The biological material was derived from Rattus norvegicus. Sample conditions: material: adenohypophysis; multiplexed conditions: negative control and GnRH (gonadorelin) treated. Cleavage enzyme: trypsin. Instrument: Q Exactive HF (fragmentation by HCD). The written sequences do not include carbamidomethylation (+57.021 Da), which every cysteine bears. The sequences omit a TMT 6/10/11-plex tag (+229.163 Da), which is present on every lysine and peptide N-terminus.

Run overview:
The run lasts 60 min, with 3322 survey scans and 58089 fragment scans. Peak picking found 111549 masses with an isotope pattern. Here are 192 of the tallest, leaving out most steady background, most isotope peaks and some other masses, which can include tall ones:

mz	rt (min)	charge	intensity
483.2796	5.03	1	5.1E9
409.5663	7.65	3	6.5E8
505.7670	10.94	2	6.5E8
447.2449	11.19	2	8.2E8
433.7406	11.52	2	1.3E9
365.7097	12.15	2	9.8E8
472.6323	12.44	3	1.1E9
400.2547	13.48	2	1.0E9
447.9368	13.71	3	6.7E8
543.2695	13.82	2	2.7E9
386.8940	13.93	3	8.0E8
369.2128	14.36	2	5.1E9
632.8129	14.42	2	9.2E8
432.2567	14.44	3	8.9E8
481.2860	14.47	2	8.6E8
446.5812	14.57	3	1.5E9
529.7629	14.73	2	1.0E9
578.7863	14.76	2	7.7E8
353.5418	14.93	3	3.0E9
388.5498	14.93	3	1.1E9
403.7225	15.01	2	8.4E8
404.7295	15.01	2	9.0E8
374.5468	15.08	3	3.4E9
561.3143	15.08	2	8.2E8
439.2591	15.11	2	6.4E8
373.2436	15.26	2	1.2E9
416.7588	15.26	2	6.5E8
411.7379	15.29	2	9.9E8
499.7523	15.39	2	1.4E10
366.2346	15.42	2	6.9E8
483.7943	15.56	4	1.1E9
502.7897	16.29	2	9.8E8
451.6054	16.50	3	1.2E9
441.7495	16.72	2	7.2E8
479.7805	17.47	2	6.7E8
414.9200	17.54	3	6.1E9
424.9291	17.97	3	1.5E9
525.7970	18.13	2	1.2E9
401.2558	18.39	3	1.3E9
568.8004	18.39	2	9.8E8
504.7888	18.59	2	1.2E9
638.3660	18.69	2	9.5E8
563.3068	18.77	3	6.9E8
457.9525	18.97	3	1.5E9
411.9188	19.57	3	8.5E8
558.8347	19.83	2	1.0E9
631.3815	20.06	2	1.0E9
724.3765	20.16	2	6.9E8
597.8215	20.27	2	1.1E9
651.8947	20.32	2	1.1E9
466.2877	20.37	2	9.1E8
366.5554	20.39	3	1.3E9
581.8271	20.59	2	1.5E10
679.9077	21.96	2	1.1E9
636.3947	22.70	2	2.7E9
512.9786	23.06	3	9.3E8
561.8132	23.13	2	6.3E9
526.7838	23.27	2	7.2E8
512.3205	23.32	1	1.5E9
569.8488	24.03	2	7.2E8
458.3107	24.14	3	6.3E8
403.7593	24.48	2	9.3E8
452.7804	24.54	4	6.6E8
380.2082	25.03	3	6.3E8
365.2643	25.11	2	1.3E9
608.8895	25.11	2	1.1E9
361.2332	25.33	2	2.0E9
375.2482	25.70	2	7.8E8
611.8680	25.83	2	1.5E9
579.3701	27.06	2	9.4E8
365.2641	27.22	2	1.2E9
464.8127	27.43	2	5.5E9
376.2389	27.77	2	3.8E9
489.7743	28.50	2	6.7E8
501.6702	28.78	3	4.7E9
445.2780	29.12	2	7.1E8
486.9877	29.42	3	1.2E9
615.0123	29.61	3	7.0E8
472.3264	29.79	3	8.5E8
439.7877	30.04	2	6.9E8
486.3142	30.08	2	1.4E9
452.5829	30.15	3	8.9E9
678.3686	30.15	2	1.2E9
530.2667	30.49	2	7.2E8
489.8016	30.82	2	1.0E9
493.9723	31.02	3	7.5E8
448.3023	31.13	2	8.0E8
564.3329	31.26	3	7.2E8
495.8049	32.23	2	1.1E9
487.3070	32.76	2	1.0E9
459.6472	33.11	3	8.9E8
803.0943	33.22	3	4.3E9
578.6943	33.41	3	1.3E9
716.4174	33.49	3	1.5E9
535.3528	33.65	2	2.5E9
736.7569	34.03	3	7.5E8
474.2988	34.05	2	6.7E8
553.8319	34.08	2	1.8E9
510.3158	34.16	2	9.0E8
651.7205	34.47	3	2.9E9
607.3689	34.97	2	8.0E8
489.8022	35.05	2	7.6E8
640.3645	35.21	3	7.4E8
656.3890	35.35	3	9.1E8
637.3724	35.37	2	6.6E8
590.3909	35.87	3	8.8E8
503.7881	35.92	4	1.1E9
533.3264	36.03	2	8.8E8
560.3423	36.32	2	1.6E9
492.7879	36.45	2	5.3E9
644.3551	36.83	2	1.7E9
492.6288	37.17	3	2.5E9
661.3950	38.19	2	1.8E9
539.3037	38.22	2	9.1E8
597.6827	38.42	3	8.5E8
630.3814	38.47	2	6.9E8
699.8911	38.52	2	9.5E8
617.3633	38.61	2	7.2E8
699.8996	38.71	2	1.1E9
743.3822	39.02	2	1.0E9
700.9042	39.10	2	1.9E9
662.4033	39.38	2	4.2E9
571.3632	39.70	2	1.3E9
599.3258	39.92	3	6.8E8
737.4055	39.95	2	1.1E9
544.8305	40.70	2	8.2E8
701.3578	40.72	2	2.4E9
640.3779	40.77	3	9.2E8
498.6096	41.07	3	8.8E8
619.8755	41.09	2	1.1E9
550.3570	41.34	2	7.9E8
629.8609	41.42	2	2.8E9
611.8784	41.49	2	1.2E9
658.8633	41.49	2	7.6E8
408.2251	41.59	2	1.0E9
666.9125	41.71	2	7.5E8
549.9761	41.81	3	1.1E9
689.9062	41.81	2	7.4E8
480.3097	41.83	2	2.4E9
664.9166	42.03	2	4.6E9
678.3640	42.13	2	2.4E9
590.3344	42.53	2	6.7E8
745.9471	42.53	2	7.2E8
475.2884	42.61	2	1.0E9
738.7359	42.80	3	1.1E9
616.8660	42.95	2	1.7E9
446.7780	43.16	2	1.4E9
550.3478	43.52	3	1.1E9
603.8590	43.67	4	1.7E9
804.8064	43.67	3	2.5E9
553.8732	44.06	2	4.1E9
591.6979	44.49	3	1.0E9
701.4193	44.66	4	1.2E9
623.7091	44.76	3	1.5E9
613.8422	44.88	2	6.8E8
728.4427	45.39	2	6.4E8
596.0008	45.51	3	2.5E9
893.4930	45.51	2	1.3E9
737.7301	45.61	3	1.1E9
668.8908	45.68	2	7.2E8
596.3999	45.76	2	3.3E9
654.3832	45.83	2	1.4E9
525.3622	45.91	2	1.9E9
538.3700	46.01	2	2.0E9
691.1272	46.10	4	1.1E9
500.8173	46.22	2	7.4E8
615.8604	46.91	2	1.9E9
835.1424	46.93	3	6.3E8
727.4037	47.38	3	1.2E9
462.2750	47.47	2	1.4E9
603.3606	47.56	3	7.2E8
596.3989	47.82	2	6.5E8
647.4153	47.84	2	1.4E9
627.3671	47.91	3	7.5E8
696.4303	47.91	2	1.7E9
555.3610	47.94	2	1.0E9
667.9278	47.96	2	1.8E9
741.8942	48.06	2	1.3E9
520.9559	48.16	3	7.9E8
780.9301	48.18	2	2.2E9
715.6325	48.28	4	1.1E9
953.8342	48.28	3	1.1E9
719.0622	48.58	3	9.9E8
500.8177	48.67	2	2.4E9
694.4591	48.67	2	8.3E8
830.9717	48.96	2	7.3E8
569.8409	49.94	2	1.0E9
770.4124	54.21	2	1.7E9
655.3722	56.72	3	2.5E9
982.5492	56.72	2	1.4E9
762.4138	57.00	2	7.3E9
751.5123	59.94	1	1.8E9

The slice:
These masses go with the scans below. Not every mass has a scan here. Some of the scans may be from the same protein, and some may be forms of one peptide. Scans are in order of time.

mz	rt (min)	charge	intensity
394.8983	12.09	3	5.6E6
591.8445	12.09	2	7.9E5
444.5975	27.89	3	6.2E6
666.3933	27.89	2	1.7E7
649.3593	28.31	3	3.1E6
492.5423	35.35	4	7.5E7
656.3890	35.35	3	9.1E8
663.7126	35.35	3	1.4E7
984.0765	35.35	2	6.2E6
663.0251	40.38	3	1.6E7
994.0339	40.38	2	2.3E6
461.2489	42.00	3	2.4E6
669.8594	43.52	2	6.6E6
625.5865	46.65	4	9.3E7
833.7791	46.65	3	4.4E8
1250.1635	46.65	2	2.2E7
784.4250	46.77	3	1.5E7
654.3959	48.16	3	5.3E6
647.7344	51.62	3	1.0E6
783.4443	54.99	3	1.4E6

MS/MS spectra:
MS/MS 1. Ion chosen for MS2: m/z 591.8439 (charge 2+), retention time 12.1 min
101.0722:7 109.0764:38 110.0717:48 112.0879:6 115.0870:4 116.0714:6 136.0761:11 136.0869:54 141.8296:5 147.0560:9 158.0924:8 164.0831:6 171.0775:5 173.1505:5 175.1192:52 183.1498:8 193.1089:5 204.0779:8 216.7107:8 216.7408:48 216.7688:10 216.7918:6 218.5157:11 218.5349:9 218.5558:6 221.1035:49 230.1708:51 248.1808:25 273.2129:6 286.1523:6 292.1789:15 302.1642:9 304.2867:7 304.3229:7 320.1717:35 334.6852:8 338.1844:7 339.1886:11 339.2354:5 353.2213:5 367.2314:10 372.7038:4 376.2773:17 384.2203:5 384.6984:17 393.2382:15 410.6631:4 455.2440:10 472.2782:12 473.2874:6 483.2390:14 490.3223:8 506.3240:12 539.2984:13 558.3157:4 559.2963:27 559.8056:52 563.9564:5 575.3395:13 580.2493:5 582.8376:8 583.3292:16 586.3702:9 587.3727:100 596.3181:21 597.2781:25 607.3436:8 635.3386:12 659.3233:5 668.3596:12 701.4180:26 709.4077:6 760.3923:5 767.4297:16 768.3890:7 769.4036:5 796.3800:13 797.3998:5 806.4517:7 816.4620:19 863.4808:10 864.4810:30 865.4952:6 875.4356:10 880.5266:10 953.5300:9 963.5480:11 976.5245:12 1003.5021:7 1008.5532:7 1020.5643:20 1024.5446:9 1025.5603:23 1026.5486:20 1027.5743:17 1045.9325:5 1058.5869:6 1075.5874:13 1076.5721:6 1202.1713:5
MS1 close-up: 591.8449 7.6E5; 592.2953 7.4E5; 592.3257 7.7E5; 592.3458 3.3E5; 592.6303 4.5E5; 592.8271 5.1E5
Shortlist:
#1 HTEAVLQR	98%
Source protein: Ribosome binding factor A (Rbfa, D3ZT82)
Labelled peaks:
175.1192,y1
230.1708,intact tag
110.0717,imm(H)
816.4620,y7
583.3292,parent-NH3^2
767.4297,b5
668.3596,b4
880.5266,b6
367.2314,b1
586.3702,y5
334.6852,b4^2
582.8376,parent-H2O^2
158.0924,y1-NH3
101.0722,imm(Q)
112.0879,imm(R-NH3)
286.1523,y2-NH3
339.2354,a1
384.2203,b5^2

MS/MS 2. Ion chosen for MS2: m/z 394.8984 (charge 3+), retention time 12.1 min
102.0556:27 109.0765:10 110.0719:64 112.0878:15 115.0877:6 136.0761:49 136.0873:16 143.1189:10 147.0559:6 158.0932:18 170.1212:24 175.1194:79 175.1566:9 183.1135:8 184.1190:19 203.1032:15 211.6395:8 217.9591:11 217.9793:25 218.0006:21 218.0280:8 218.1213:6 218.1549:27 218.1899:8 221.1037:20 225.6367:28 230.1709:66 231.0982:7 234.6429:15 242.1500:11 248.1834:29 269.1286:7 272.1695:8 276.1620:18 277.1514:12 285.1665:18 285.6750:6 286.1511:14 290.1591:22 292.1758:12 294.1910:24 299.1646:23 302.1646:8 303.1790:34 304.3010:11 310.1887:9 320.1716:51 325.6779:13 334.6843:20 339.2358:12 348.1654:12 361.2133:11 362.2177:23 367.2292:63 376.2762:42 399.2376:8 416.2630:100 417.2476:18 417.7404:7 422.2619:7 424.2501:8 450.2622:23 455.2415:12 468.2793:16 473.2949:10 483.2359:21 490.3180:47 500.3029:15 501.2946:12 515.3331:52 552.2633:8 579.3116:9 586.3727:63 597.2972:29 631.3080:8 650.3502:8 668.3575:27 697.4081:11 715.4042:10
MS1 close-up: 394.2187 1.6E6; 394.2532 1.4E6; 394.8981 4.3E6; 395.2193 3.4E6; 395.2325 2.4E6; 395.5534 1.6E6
Same neutral mass as scan 1, in a different charge state and at about the same time. The peaks in common include scan 1's b1, b4, b4^2, y1 and y5.
Shortlist:
#1 HTEAVLQR	99%
Source protein: Ribosome binding factor A (Rbfa, D3ZT82)
Labelled peaks:
416.2630,y3
175.1194,y1
230.1709,intact tag
110.0719,imm(H)
367.2292,b1
586.3727,y5
515.3331,y4
303.1790,y2
225.6367,b2-H2O^2
668.3575,b4
102.0556,imm(E)
299.1646,b3^2
290.1591,b3-H2O^2
334.6843,b4^2
184.1190,b1^2
285.1665,y2-H2O
158.0932,y1-NH3
468.2793,b2
234.6429,b2^2
112.0878,imm(R-NH3)
203.1032,internal TE-CO
286.1511,y2-NH3
325.6779,b4-H2O^2
339.2358,a1
242.1500,internal LQ
697.4081,y6-H2O
579.3116,b3-H2O
399.2376,y3-NH3
650.3502,b4-H2O
231.0982,internal TE

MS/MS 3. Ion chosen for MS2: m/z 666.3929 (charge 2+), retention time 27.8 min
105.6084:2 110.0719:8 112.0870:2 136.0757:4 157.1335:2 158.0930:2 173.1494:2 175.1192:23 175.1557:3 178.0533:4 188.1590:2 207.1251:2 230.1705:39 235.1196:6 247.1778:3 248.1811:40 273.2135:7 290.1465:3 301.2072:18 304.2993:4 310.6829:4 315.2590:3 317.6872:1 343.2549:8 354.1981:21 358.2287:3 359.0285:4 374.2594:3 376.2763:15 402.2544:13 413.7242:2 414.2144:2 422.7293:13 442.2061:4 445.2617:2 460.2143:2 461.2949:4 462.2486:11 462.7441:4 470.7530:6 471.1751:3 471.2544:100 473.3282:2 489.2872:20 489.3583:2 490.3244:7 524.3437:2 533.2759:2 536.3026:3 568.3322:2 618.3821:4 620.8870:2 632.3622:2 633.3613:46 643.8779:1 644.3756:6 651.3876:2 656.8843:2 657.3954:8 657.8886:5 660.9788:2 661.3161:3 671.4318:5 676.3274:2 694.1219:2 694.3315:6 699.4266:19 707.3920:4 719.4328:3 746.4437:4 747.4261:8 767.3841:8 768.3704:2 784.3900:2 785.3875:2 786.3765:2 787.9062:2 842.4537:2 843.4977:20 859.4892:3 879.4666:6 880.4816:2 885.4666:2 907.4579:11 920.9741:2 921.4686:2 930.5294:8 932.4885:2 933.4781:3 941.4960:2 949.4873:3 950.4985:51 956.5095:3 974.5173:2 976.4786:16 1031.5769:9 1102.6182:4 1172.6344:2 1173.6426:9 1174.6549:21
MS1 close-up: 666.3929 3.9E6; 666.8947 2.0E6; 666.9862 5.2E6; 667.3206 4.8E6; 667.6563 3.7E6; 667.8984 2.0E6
Shortlist:
#1 ATSPLPCK	99%
Source protein: Inositol-3-phosphate synthase 1 (Isyna1, Q6AYK3)
Labelled peaks:
633.3613,y3
230.1705,intact tag
843.4977,y5
489.2872,b3
699.4266,b5
301.2072,b1
376.2763,y1
402.2544,b2
1031.5769,y7
930.5294,y6
273.2135,a1
671.4318,a5
461.2949,a3
746.4437,y4
374.2594,a2
956.5095,b7
536.3026,y2
568.3322,b4-H2O

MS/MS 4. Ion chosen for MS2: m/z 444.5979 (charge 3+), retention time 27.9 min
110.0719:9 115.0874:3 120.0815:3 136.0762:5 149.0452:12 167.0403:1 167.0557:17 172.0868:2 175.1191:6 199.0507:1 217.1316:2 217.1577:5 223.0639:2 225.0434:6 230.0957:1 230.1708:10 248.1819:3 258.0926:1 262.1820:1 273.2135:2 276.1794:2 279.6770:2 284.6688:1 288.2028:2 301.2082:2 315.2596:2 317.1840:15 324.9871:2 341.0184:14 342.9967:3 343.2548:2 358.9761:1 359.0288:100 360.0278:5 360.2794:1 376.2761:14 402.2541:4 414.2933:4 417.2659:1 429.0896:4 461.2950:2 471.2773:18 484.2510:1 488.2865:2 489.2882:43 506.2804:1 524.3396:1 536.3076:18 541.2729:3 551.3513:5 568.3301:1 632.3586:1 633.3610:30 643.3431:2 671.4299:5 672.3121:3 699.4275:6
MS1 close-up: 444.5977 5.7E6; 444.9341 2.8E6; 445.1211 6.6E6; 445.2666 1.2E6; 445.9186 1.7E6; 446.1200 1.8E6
The same neutral mass as scan 3, in a different charge state and at about the same time. The peaks in common include scan 3's b1, b2, b3, b5, y1, y2 and y3.
Shortlist:
#1 ATSPLPCK	98%
Source protein: Inositol-3-phosphate synthase 1 (Isyna1, Q6AYK3)
Labelled peaks:
489.2882,b3
633.3610,y3
536.3076,y2
471.2773,b3-H2O
317.1840,y3^2
376.2761,y1
230.1708,intact tag
699.4275,b5
671.4299,a5
402.2541,b2
301.2082,b1
461.2950,a3
273.2135,a1
568.3301,b4-H2O

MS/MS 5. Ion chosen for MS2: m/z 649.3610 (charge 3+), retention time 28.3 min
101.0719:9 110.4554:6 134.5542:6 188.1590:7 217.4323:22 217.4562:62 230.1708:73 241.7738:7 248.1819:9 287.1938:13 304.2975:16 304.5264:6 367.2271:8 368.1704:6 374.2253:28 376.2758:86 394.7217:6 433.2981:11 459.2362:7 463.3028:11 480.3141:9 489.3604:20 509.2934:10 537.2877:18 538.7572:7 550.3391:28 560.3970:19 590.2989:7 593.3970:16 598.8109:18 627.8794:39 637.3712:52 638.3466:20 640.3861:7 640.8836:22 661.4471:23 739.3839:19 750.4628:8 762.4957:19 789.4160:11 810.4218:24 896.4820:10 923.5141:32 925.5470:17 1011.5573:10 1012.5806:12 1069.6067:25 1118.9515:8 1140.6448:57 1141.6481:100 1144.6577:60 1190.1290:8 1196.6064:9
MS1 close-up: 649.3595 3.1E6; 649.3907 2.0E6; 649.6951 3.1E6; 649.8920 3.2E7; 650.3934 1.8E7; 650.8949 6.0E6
Shortlist:
#1 HLLSTDDQGLSSSK	99%
Source protein: RNA uridylyltransferase (Tut7, A0A8I6GE00)
Labelled peaks:
376.2758,y1
230.1708,intact tag
637.3712,y4
550.3391,y3
598.8109,b9^2
593.3970,b3
463.3028,y2
480.3141,b2
1196.6064,b9
101.0719,imm(Q)
367.2271,b1
750.4628,y5
590.2989,b9-NH3^2
Probable second peptide in the scan: GSYTTALK (2+, m/z 649.89): b2 374.2253, y2 489.3604, b3 537.2877, y3 560.3970, y4 661.4471, b5 739.3839, y5 762.4957, b6 810.4218, y7 1012.5806

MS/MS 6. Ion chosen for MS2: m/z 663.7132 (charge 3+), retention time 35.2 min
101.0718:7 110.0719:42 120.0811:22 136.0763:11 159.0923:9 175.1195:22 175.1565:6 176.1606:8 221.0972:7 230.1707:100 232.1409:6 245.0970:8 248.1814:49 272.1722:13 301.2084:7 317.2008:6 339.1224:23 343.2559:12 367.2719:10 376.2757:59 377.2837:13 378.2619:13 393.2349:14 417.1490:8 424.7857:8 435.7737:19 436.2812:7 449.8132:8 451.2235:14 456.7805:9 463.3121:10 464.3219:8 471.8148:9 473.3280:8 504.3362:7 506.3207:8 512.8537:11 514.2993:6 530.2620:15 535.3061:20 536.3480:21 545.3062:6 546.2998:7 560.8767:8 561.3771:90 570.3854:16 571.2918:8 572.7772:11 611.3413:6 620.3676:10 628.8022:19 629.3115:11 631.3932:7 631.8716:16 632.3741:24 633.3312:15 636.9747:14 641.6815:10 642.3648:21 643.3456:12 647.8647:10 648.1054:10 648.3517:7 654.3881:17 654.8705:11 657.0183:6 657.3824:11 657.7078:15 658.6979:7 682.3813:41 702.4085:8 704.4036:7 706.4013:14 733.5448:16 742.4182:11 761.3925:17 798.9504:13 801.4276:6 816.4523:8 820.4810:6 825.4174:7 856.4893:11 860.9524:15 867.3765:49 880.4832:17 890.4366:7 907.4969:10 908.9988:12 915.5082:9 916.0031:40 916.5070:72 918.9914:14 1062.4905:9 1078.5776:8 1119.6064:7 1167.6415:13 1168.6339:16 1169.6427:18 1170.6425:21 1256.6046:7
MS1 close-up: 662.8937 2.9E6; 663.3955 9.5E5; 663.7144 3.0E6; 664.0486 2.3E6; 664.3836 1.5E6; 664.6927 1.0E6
Shortlist:
#1 YLAEVAAGDDKK with a sodium ion in place of a proton (+21.982 Da); the site is not settled	90%
Source protein: 14-3-3 protein zeta/delta (Ywhaz, P63102)
Labelled peaks:
230.1707,intact tag
376.2757,y1
642.3648,y8^2
435.7737,y3^2
733.5448,y2
657.7078,parent-H2O^3
706.4013,b4
393.2349,b1
798.9504,y11^2
1167.6415,y7-NH3
136.0763,imm(Y)
742.4182,y10^2
367.2719,y2^2
506.3207,b2
1256.6046,b10
1119.6064,b9

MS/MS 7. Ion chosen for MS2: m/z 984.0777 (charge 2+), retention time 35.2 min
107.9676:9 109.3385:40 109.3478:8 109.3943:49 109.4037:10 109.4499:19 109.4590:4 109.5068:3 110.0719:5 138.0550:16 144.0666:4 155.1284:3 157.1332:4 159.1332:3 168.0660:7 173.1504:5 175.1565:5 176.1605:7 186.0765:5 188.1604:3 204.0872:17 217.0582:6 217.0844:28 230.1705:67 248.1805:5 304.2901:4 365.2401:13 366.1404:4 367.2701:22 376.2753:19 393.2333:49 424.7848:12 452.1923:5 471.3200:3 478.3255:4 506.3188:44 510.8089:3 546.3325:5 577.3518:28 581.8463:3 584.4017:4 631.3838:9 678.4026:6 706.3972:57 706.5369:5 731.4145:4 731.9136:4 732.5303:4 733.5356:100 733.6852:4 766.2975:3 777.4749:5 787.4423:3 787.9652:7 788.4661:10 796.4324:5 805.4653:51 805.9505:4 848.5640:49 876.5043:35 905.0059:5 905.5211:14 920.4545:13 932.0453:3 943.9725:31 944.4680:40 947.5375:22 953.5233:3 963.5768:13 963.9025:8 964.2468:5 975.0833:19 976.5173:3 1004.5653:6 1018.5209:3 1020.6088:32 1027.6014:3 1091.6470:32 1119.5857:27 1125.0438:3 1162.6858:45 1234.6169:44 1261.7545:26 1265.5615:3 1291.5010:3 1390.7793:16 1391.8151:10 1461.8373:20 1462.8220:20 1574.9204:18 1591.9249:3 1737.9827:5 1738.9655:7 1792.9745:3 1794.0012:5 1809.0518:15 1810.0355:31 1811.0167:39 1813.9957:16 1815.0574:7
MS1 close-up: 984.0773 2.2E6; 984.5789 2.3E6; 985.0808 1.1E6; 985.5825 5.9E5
Against scan 6, the neutral mass is about 21.98 Da lighter. The peaks in common include scan 6's b1, b2, b4, b9, y1 and y2. Shifted by that mass, divided by the ion's charge: that scan's b10 to 1234.6169, y8^2 to 631.3838, y10^2 to 731.4145, y11^2 to 787.9652.
Shortlist:
#1 YLAEVAAGDDKK	99%
Source protein: 14-3-3 protein zeta/delta (Ywhaz, P63102)
Labelled peaks:
733.5356,y2
230.1705,intact tag
706.3972,b4
805.4653,b5
848.5640,y3
393.2333,b1
1162.6858,y7
1234.6169,b10
506.3188,b2
876.5043,b6
1020.6088,y5
1091.6470,y6
577.3518,b3
1119.5857,b9
1261.7545,y8
947.5375,b7
1461.8373,y10
376.2753,y1
975.0833,parent-H2O^2
1574.9204,y11
1390.7793,y9
963.5768,y4
365.2401,a1
788.4661,y11^2+i
631.3838,y8^2
787.9652,y11^2
1004.5653,b8
678.4026,a4
777.4749,a5
546.3325,y6^2
796.4324,b11^2
731.9136,y10^2+i
731.4145,y10^2
478.3255,a2
581.8463,y7^2

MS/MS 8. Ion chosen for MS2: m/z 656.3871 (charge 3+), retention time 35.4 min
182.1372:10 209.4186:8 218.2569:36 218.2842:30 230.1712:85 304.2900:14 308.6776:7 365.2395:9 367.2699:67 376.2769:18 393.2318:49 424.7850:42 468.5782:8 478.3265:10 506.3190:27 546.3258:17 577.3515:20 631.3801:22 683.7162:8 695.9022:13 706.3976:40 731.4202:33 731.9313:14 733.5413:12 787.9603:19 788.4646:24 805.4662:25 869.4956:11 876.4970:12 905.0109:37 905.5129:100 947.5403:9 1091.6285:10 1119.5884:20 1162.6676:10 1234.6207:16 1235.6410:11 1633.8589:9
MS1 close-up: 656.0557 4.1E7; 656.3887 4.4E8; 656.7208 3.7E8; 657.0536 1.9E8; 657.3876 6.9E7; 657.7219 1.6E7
The same neutral mass as scan 7, at another charge and at about the same time. The peaks in common include that scan's b10, y1, y2, y6^2, y7, y8^2, y10^2 and y11^2.
Shortlist:
#1 YLAEVAAGDDKK	99%
Source protein: 14-3-3 protein zeta/delta (Ywhaz, P63102)
Labelled peaks:
230.1712,intact tag
367.2699,y2^2
393.2318,b1
424.7850,y3^2
706.3976,b4
731.4202,y10^2
506.3190,b2
805.4662,b5
788.4646,y11^2+i
631.3801,y8^2
1119.5884,b9
577.3515,b3
787.9603,y11^2
376.2769,y1
546.3258,y6^2
1234.6207,b10
695.9022,y9^2
876.4970,b6
733.5413,y2
478.3265,a2
1162.6676,y7
365.2395,a1
947.5403,b7

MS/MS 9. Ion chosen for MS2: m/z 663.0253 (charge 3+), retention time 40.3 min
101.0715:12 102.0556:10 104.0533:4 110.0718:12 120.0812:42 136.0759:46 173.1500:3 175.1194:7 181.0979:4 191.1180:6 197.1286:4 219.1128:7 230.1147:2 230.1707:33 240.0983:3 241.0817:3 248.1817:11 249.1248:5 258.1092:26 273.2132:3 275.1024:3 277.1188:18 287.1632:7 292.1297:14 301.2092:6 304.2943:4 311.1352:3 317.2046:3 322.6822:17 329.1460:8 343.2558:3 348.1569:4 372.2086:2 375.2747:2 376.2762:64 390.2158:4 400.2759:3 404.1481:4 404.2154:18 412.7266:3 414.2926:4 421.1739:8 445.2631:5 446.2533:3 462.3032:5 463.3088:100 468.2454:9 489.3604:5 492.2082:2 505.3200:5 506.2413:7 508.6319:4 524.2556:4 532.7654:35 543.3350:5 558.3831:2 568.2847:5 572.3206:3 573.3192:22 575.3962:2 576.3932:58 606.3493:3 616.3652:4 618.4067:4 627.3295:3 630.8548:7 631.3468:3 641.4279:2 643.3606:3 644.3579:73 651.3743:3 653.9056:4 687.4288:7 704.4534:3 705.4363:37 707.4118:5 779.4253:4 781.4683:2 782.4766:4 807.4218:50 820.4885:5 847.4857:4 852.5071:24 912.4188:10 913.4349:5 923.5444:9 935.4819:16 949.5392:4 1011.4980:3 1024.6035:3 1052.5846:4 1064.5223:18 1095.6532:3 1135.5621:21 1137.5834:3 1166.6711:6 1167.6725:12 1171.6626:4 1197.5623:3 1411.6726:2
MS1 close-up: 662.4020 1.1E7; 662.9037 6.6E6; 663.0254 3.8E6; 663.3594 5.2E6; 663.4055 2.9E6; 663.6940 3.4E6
Shortlist:
#1 SQQAYQEAFEISK	99%
Source protein: 14-3-3 protein zeta/delta (Ywhaz, P63102) (or a close relative)
Labelled peaks:
463.3088,y2
644.3579,b4
376.2762,y1
576.3932,y3
807.4218,b5
136.0759,imm(Y)
120.0812,imm(F)
705.4363,y4
230.1707,intact tag
258.1092,internal QE
852.5071,y5
573.3192,b3
1135.5621,b8
277.1188,internal FE
1064.5223,b7
935.4819,b6
292.1297,internal YQ
101.0715,imm(Q)
102.0556,imm(E)
923.5444,y6
329.1460,internal QEA
421.1739,internal YQE
219.1128,internal AF
687.4288,y4-H2O
191.1180,internal AF-CO
445.2631,b2
249.1248,internal FE-CO
616.3652,a4
1052.5846,y7
779.4253,a5
348.1569,internal EAF
311.1352,internal QEA-H2O
627.3295,b4-NH3
317.2046,b1
240.0983,internal QE-H2O
1411.6726,b10
492.2082,internal AYQE
558.3831,y3-H2O
230.1147,internal QE-CO

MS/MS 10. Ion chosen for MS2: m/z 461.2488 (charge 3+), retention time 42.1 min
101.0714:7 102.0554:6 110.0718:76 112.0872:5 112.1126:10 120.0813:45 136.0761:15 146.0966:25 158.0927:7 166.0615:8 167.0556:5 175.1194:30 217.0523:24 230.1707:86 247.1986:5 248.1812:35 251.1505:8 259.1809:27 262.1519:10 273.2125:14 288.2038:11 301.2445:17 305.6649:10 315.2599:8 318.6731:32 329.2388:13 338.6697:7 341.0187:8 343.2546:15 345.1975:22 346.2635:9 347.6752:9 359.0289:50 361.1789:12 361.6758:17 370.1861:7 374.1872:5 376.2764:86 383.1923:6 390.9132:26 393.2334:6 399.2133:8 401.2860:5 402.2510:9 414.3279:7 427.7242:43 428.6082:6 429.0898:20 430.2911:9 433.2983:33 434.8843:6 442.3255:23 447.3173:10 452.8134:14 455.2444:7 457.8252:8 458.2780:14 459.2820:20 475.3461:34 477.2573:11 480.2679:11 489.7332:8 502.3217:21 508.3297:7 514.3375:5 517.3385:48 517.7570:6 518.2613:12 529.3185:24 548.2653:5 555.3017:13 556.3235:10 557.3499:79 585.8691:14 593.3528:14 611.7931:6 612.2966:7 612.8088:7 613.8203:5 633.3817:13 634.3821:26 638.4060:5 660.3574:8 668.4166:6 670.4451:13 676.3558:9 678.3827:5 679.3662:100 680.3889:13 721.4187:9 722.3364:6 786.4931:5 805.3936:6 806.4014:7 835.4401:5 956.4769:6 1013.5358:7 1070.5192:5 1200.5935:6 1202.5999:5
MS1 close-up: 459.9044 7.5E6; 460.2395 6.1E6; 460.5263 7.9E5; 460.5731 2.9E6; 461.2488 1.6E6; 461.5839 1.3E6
Shortlist: not identified

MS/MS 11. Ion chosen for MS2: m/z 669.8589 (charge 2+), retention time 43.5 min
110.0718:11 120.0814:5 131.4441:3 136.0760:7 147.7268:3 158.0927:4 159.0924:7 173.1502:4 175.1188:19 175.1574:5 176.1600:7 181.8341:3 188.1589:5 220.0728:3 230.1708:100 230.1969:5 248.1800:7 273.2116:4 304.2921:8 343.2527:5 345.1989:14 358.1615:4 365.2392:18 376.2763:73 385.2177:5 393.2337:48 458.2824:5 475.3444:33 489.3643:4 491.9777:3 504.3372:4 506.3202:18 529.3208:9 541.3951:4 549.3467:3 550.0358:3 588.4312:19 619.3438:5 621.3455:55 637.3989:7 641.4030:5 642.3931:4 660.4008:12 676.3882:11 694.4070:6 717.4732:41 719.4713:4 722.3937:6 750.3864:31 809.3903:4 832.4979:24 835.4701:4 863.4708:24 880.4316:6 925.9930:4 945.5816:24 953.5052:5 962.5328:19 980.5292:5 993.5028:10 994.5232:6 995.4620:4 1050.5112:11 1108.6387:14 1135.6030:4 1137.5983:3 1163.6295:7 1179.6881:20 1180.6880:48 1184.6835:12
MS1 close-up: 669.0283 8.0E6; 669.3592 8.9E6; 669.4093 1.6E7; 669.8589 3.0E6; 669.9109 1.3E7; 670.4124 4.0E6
Shortlist: none found
A peptide near this m/z would explain some peaks: YLDEIVK (2+, m/z 669.41): y1 376.2763, y2 475.3444, b2 506.3202, y3 588.4312, b3 621.3455, y4 717.4732, b4 750.3864, y5 832.4979, b5 863.4708, y6 945.5816

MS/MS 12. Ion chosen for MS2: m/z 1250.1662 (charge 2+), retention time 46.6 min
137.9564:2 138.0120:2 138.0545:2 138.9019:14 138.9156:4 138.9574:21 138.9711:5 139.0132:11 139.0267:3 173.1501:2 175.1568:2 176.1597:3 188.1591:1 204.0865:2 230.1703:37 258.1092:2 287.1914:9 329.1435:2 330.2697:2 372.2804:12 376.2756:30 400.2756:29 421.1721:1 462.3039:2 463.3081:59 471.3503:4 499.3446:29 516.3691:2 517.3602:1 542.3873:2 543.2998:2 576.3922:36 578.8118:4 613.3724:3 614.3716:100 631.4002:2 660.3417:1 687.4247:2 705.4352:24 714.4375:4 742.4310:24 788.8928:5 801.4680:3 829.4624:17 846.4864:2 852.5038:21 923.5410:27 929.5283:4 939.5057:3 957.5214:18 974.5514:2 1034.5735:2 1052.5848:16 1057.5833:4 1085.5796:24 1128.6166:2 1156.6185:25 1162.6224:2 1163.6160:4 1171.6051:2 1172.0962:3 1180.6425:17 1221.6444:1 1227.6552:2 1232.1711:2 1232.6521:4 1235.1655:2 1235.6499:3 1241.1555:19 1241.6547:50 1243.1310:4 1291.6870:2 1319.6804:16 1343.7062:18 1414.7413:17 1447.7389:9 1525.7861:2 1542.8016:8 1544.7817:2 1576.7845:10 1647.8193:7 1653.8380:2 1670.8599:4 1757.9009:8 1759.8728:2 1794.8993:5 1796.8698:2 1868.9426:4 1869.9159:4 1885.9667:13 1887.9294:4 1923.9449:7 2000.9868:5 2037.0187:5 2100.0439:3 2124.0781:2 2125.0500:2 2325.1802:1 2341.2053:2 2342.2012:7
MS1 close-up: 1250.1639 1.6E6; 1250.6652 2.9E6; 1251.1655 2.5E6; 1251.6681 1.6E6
Against scan 9, this peptide measures about 512.26 Da heavier. Recurring here: scan 9's y1, y2, y3, y4, y5, y6 and y7. Shifted by that mass: that scan's b1 to 829.4624 (b6 here), b2 to 957.5214 (b7 here), b3 to 1085.5796 (b8 here), b4 to 1156.6185 (b9 here), b5 to 1319.6804 (b10 here).
Shortlist:
#1 GIVDQSQQAYQEAFEISK	99%
Source protein: 14-3-3 protein zeta/delta (Ywhaz, P63102)
Labelled peaks:
614.3716,b4
463.3081,y2
1241.6547,parent-NH3^2
230.1703,intact tag
576.3922,y3
376.2756,y1
499.3446,b3
400.2756,b2
923.5410,y6
1156.6185,b9
705.4352,y4
1085.5796,b8
742.4310,b5
852.5038,y5
1241.1555,parent-H2O^2
957.5214,b7
1343.7062,y9
1180.6425,y8
1414.7413,y10
829.4624,b6
1319.6804,b10
1052.5848,y7
1885.9667,y14
372.2804,a2
1576.7845,b12
287.1914,b1
1447.7389,b11
1542.8016,y11
1757.9009,y13
1647.8193,b13
1923.9449,b15
2000.9868,y15
2037.0187,b16
1794.8993,b14
471.3503,a3
1670.8599,y12
1057.5833,a8
714.4375,a5
1163.6160,y8-NH3
929.5283,a7
939.5057,b7-H2O
2100.0439,y16
801.4680,a6
1525.7861,y11-NH3
1291.6870,a10
687.4247,y4-H2O
1653.8380,y12-NH3
1034.5735,y7-H2O
1128.6166,a9
329.1435,internal QEA
258.1092,internal QE
1162.6224,y8-H2O
421.1721,internal YQE

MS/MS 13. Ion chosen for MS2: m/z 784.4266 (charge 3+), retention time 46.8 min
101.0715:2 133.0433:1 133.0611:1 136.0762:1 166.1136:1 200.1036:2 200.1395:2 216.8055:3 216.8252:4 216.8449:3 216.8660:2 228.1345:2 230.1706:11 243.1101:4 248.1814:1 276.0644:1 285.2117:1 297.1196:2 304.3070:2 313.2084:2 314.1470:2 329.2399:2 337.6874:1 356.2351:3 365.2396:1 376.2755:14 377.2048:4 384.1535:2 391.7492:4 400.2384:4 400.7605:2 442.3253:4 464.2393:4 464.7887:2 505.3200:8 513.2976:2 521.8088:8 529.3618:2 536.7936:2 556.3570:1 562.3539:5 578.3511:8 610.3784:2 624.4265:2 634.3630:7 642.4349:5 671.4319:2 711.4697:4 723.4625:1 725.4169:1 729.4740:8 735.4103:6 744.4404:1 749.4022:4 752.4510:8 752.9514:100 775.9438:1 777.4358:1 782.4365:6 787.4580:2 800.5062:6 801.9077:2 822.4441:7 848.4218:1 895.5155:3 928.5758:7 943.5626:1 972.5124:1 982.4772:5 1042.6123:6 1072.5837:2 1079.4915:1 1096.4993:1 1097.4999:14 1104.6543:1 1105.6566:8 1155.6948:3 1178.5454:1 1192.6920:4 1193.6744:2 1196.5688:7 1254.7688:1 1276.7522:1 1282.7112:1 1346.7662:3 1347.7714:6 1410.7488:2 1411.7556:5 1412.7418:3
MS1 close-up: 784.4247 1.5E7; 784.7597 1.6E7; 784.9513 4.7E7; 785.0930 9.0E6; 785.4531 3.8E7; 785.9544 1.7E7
Shortlist:
#1 LVSLSAQNLVDCSTEEK	99%
Source protein: Cathepsin S (Ctss, Q02765)
Labelled peaks:
376.2755,y1
1097.4999,y7
230.1706,intact tag
505.3200,y2
729.4740,b5
634.3630,y3
822.4441,y5
928.5758,b7
1196.5688,y8
800.5062,b6
1042.6123,b8
735.4103,y4
982.4772,y6
642.4349,b4
711.4697,b5-H2O
442.3253,b2
1155.6948,b9
101.0715,imm(Q)
529.3618,b3
624.4265,b4-H2O
314.1470,internal AQN
1254.7688,b10
133.0433,imm(C(cam))
1079.4915,y7-H2O
1178.5454,y8-H2O

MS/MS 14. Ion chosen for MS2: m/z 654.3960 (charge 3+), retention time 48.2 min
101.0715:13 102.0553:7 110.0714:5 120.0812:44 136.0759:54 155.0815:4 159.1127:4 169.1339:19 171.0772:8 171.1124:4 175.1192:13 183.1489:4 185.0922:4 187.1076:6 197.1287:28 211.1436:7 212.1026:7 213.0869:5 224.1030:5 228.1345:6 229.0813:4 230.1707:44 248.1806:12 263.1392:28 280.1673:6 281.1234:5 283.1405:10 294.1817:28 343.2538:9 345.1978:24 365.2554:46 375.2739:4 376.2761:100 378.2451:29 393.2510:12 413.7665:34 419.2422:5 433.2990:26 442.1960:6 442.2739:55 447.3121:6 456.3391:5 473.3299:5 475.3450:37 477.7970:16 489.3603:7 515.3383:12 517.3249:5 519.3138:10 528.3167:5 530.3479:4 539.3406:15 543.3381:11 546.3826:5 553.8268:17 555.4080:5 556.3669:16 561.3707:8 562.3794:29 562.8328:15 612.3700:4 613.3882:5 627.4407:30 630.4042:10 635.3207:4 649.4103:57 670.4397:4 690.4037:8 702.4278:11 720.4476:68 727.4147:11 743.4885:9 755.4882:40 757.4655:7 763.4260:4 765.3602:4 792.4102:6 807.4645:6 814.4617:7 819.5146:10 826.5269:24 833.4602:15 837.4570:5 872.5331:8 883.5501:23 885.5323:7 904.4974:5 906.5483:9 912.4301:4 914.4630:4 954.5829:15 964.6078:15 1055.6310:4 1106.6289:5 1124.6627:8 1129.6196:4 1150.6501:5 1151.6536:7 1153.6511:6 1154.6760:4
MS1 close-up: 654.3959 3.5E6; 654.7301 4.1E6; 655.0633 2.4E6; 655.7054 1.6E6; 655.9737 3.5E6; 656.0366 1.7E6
Shortlist:
#1 ELALVAGATSVASSVK	98%
Source protein: E3 ubiquitin-protein ligase BRE1B (Rnf40, Q8CJB9)
Labelled peaks:
376.2761,y1
720.4476,y5
649.4103,y4
230.1707,intact tag
755.4882,b5
475.3450,y2
562.3794,y3
826.5269,b6
883.5501,b7
954.5829,b8
515.3383,a3
543.3381,b3
819.5146,y6
906.5483,y7
1124.6627,b10-H2O
102.0553,imm(E)
228.1345,internal VAG
1055.6310,b9

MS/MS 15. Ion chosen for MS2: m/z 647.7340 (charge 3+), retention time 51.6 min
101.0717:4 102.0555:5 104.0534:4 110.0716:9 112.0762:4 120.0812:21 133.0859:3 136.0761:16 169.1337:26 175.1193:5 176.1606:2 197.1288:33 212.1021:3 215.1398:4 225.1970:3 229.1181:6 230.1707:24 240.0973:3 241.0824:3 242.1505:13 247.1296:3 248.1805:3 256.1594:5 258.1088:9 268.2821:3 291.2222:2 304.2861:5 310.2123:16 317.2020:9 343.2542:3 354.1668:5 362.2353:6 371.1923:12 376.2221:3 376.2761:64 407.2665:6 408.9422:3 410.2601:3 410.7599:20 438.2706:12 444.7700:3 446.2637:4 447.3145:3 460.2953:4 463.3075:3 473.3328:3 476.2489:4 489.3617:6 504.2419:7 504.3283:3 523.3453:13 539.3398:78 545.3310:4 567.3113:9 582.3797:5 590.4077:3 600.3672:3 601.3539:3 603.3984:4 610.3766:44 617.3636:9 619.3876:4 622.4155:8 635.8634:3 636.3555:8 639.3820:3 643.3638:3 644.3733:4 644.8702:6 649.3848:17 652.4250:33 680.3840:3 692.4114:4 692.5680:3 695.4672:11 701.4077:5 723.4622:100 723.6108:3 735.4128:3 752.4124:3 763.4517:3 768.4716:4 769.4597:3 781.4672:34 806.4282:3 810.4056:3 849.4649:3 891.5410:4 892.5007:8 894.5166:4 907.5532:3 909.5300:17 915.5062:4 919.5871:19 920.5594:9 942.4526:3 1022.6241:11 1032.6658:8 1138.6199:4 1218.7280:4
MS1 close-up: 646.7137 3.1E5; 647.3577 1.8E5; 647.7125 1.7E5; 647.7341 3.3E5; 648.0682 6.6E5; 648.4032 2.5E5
Shortlist:
#1 SPPVIPVLQEIYK	99%
Source protein: RNA uridylyltransferase (Tut7, A0A8I6GE00)
Labelled peaks:
723.4622,b5
539.3398,y2
376.2761,y1
610.3766,b4
781.4672,y4
197.1288,internal PV
652.4250,y3
169.1337,internal PV-CO
230.1707,intact tag
919.5871,b7
909.5300,y5
310.2123,internal PVI
136.0761,imm(Y)
242.1505,internal LQ
438.2706,internal PVLQ
371.1923,internal LQE
695.4672,a5
317.2020,b1
258.1088,internal QE
567.3113,internal PVLQE
892.5007,y5-NH3
1032.6658,b8
407.2665,internal PPVI
102.0555,imm(E)
582.3797,a4
446.2637,y5-H2O^2
101.0717,imm(Q)
1218.7280,y8
763.4517,y4-H2O
601.3539,y8-NH3^2
240.0973,internal QE-H2O

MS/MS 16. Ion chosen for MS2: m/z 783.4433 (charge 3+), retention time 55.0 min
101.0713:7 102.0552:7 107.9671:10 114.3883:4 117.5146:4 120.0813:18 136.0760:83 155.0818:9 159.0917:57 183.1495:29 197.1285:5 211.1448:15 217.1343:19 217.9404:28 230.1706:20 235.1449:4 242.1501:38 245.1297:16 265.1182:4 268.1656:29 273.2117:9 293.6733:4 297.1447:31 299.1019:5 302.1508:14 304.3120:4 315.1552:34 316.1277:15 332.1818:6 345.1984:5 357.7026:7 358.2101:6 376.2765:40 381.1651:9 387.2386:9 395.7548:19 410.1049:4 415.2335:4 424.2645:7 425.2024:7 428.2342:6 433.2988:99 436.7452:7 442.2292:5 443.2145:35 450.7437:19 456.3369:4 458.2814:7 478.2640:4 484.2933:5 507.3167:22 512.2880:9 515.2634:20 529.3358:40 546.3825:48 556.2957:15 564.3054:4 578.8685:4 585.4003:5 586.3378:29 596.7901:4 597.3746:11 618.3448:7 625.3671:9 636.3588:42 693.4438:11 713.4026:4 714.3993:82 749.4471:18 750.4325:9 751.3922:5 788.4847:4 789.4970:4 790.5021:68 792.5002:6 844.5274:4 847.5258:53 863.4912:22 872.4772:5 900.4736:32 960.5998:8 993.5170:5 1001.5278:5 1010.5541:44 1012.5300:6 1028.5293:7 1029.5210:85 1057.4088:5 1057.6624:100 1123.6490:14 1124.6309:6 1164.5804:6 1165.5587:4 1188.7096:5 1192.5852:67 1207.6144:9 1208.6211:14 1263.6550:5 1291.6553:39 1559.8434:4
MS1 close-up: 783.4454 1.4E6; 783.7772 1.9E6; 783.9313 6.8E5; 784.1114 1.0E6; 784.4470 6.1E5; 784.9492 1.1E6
Shortlist:
#1 DIQQWEYVPLGPFLGK	99%
Source protein: Fumarylacetoacetase (Fah, P25093)
Labelled peaks:
1057.6624,y8
433.2988,y2
1029.5210,b6
136.0760,imm(Y)
714.3993,b4
790.5021,y5
1192.5852,b7
159.0917,imm(W)
847.5258,y6
546.3825,y3
376.2765,y1
529.3358,y8^2
1291.6553,b8
242.1501,internal IQ
900.4736,b5
183.1495,internal PL-CO
586.3378,b3
268.1656,internal PLG
230.1706,intact tag
217.1343,internal PF-CO
395.7548,y5^2
120.0813,imm(F)
245.1297,internal PF
211.1448,internal PL
316.1277,internal WE
302.1508,internal GPF
693.4438,y4
155.0818,internal GP
387.2386,y5-NH3^2
512.2880,internal PLGPF
625.3671,internal PLGPFL
960.5998,y7
458.2814,b2
101.0713,imm(Q)
424.2645,y6^2
102.0552,imm(E)
358.2101,internal PFL
197.1285,internal VP
345.1984,b1
1263.6550,a8
1001.5278,a6
415.2335,internal LGPF
578.8685,y9^2

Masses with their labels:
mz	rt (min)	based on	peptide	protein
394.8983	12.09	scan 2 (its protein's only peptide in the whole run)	HTEAVLQR	Rbfa (rests on one peptide)
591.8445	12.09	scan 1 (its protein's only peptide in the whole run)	HTEAVLQR	Rbfa (rests on one peptide)
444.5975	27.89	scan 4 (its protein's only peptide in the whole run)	ATSPLPCK	Isyna1 (rests on one peptide)
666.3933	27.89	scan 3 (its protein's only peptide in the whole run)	ATSPLPCK	Isyna1 (rests on one peptide)
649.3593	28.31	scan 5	HLLSTDDQGLSSSK	Tut7
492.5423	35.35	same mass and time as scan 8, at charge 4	YLAEVAAGDDKK	Ywhaz
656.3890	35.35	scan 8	YLAEVAAGDDKK	Ywhaz
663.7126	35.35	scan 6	YLAEVAAGDDKK with a sodium ion in place of a proton (+21.982 Da) (unlocalised)	Ywhaz
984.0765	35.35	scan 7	YLAEVAAGDDKK	Ywhaz
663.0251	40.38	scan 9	SQQAYQEAFEISK	Ywhaz (or a close relative)
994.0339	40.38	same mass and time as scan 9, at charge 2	SQQAYQEAFEISK	Ywhaz (or a close relative)
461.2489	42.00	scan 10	not assigned	-
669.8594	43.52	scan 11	not assigned	-
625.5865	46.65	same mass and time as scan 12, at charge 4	GIVDQSQQAYQEAFEISK	Ywhaz
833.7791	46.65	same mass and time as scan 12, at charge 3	GIVDQSQQAYQEAFEISK	Ywhaz
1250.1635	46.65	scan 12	GIVDQSQQAYQEAFEISK	Ywhaz
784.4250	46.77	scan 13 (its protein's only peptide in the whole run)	LVSLSAQNLVDCSTEEK	Ctss (rests on one peptide)
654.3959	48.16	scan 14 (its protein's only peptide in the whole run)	ELALVAGATSVASSVK	Rnf40 (rests on one peptide)
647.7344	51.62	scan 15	SPPVIPVLQEIYK	Tut7
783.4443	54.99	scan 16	DIQQWEYVPLGPFLGK	Fah

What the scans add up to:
- Scans 5 and 15: 2 peptides of RNA uridylyltransferase (Tut7, A0A8I6GE00). These scans cover residues 758-771 and 1189-1201 of its 1539 residues.
- Scans 6, 7, 8, 9 and 12: 3 peptides of 14-3-3 protein zeta/delta (Ywhaz, P63102). These scans cover residues 128-157 of its 245 residues. 1 of the peptides could also come from a close relative.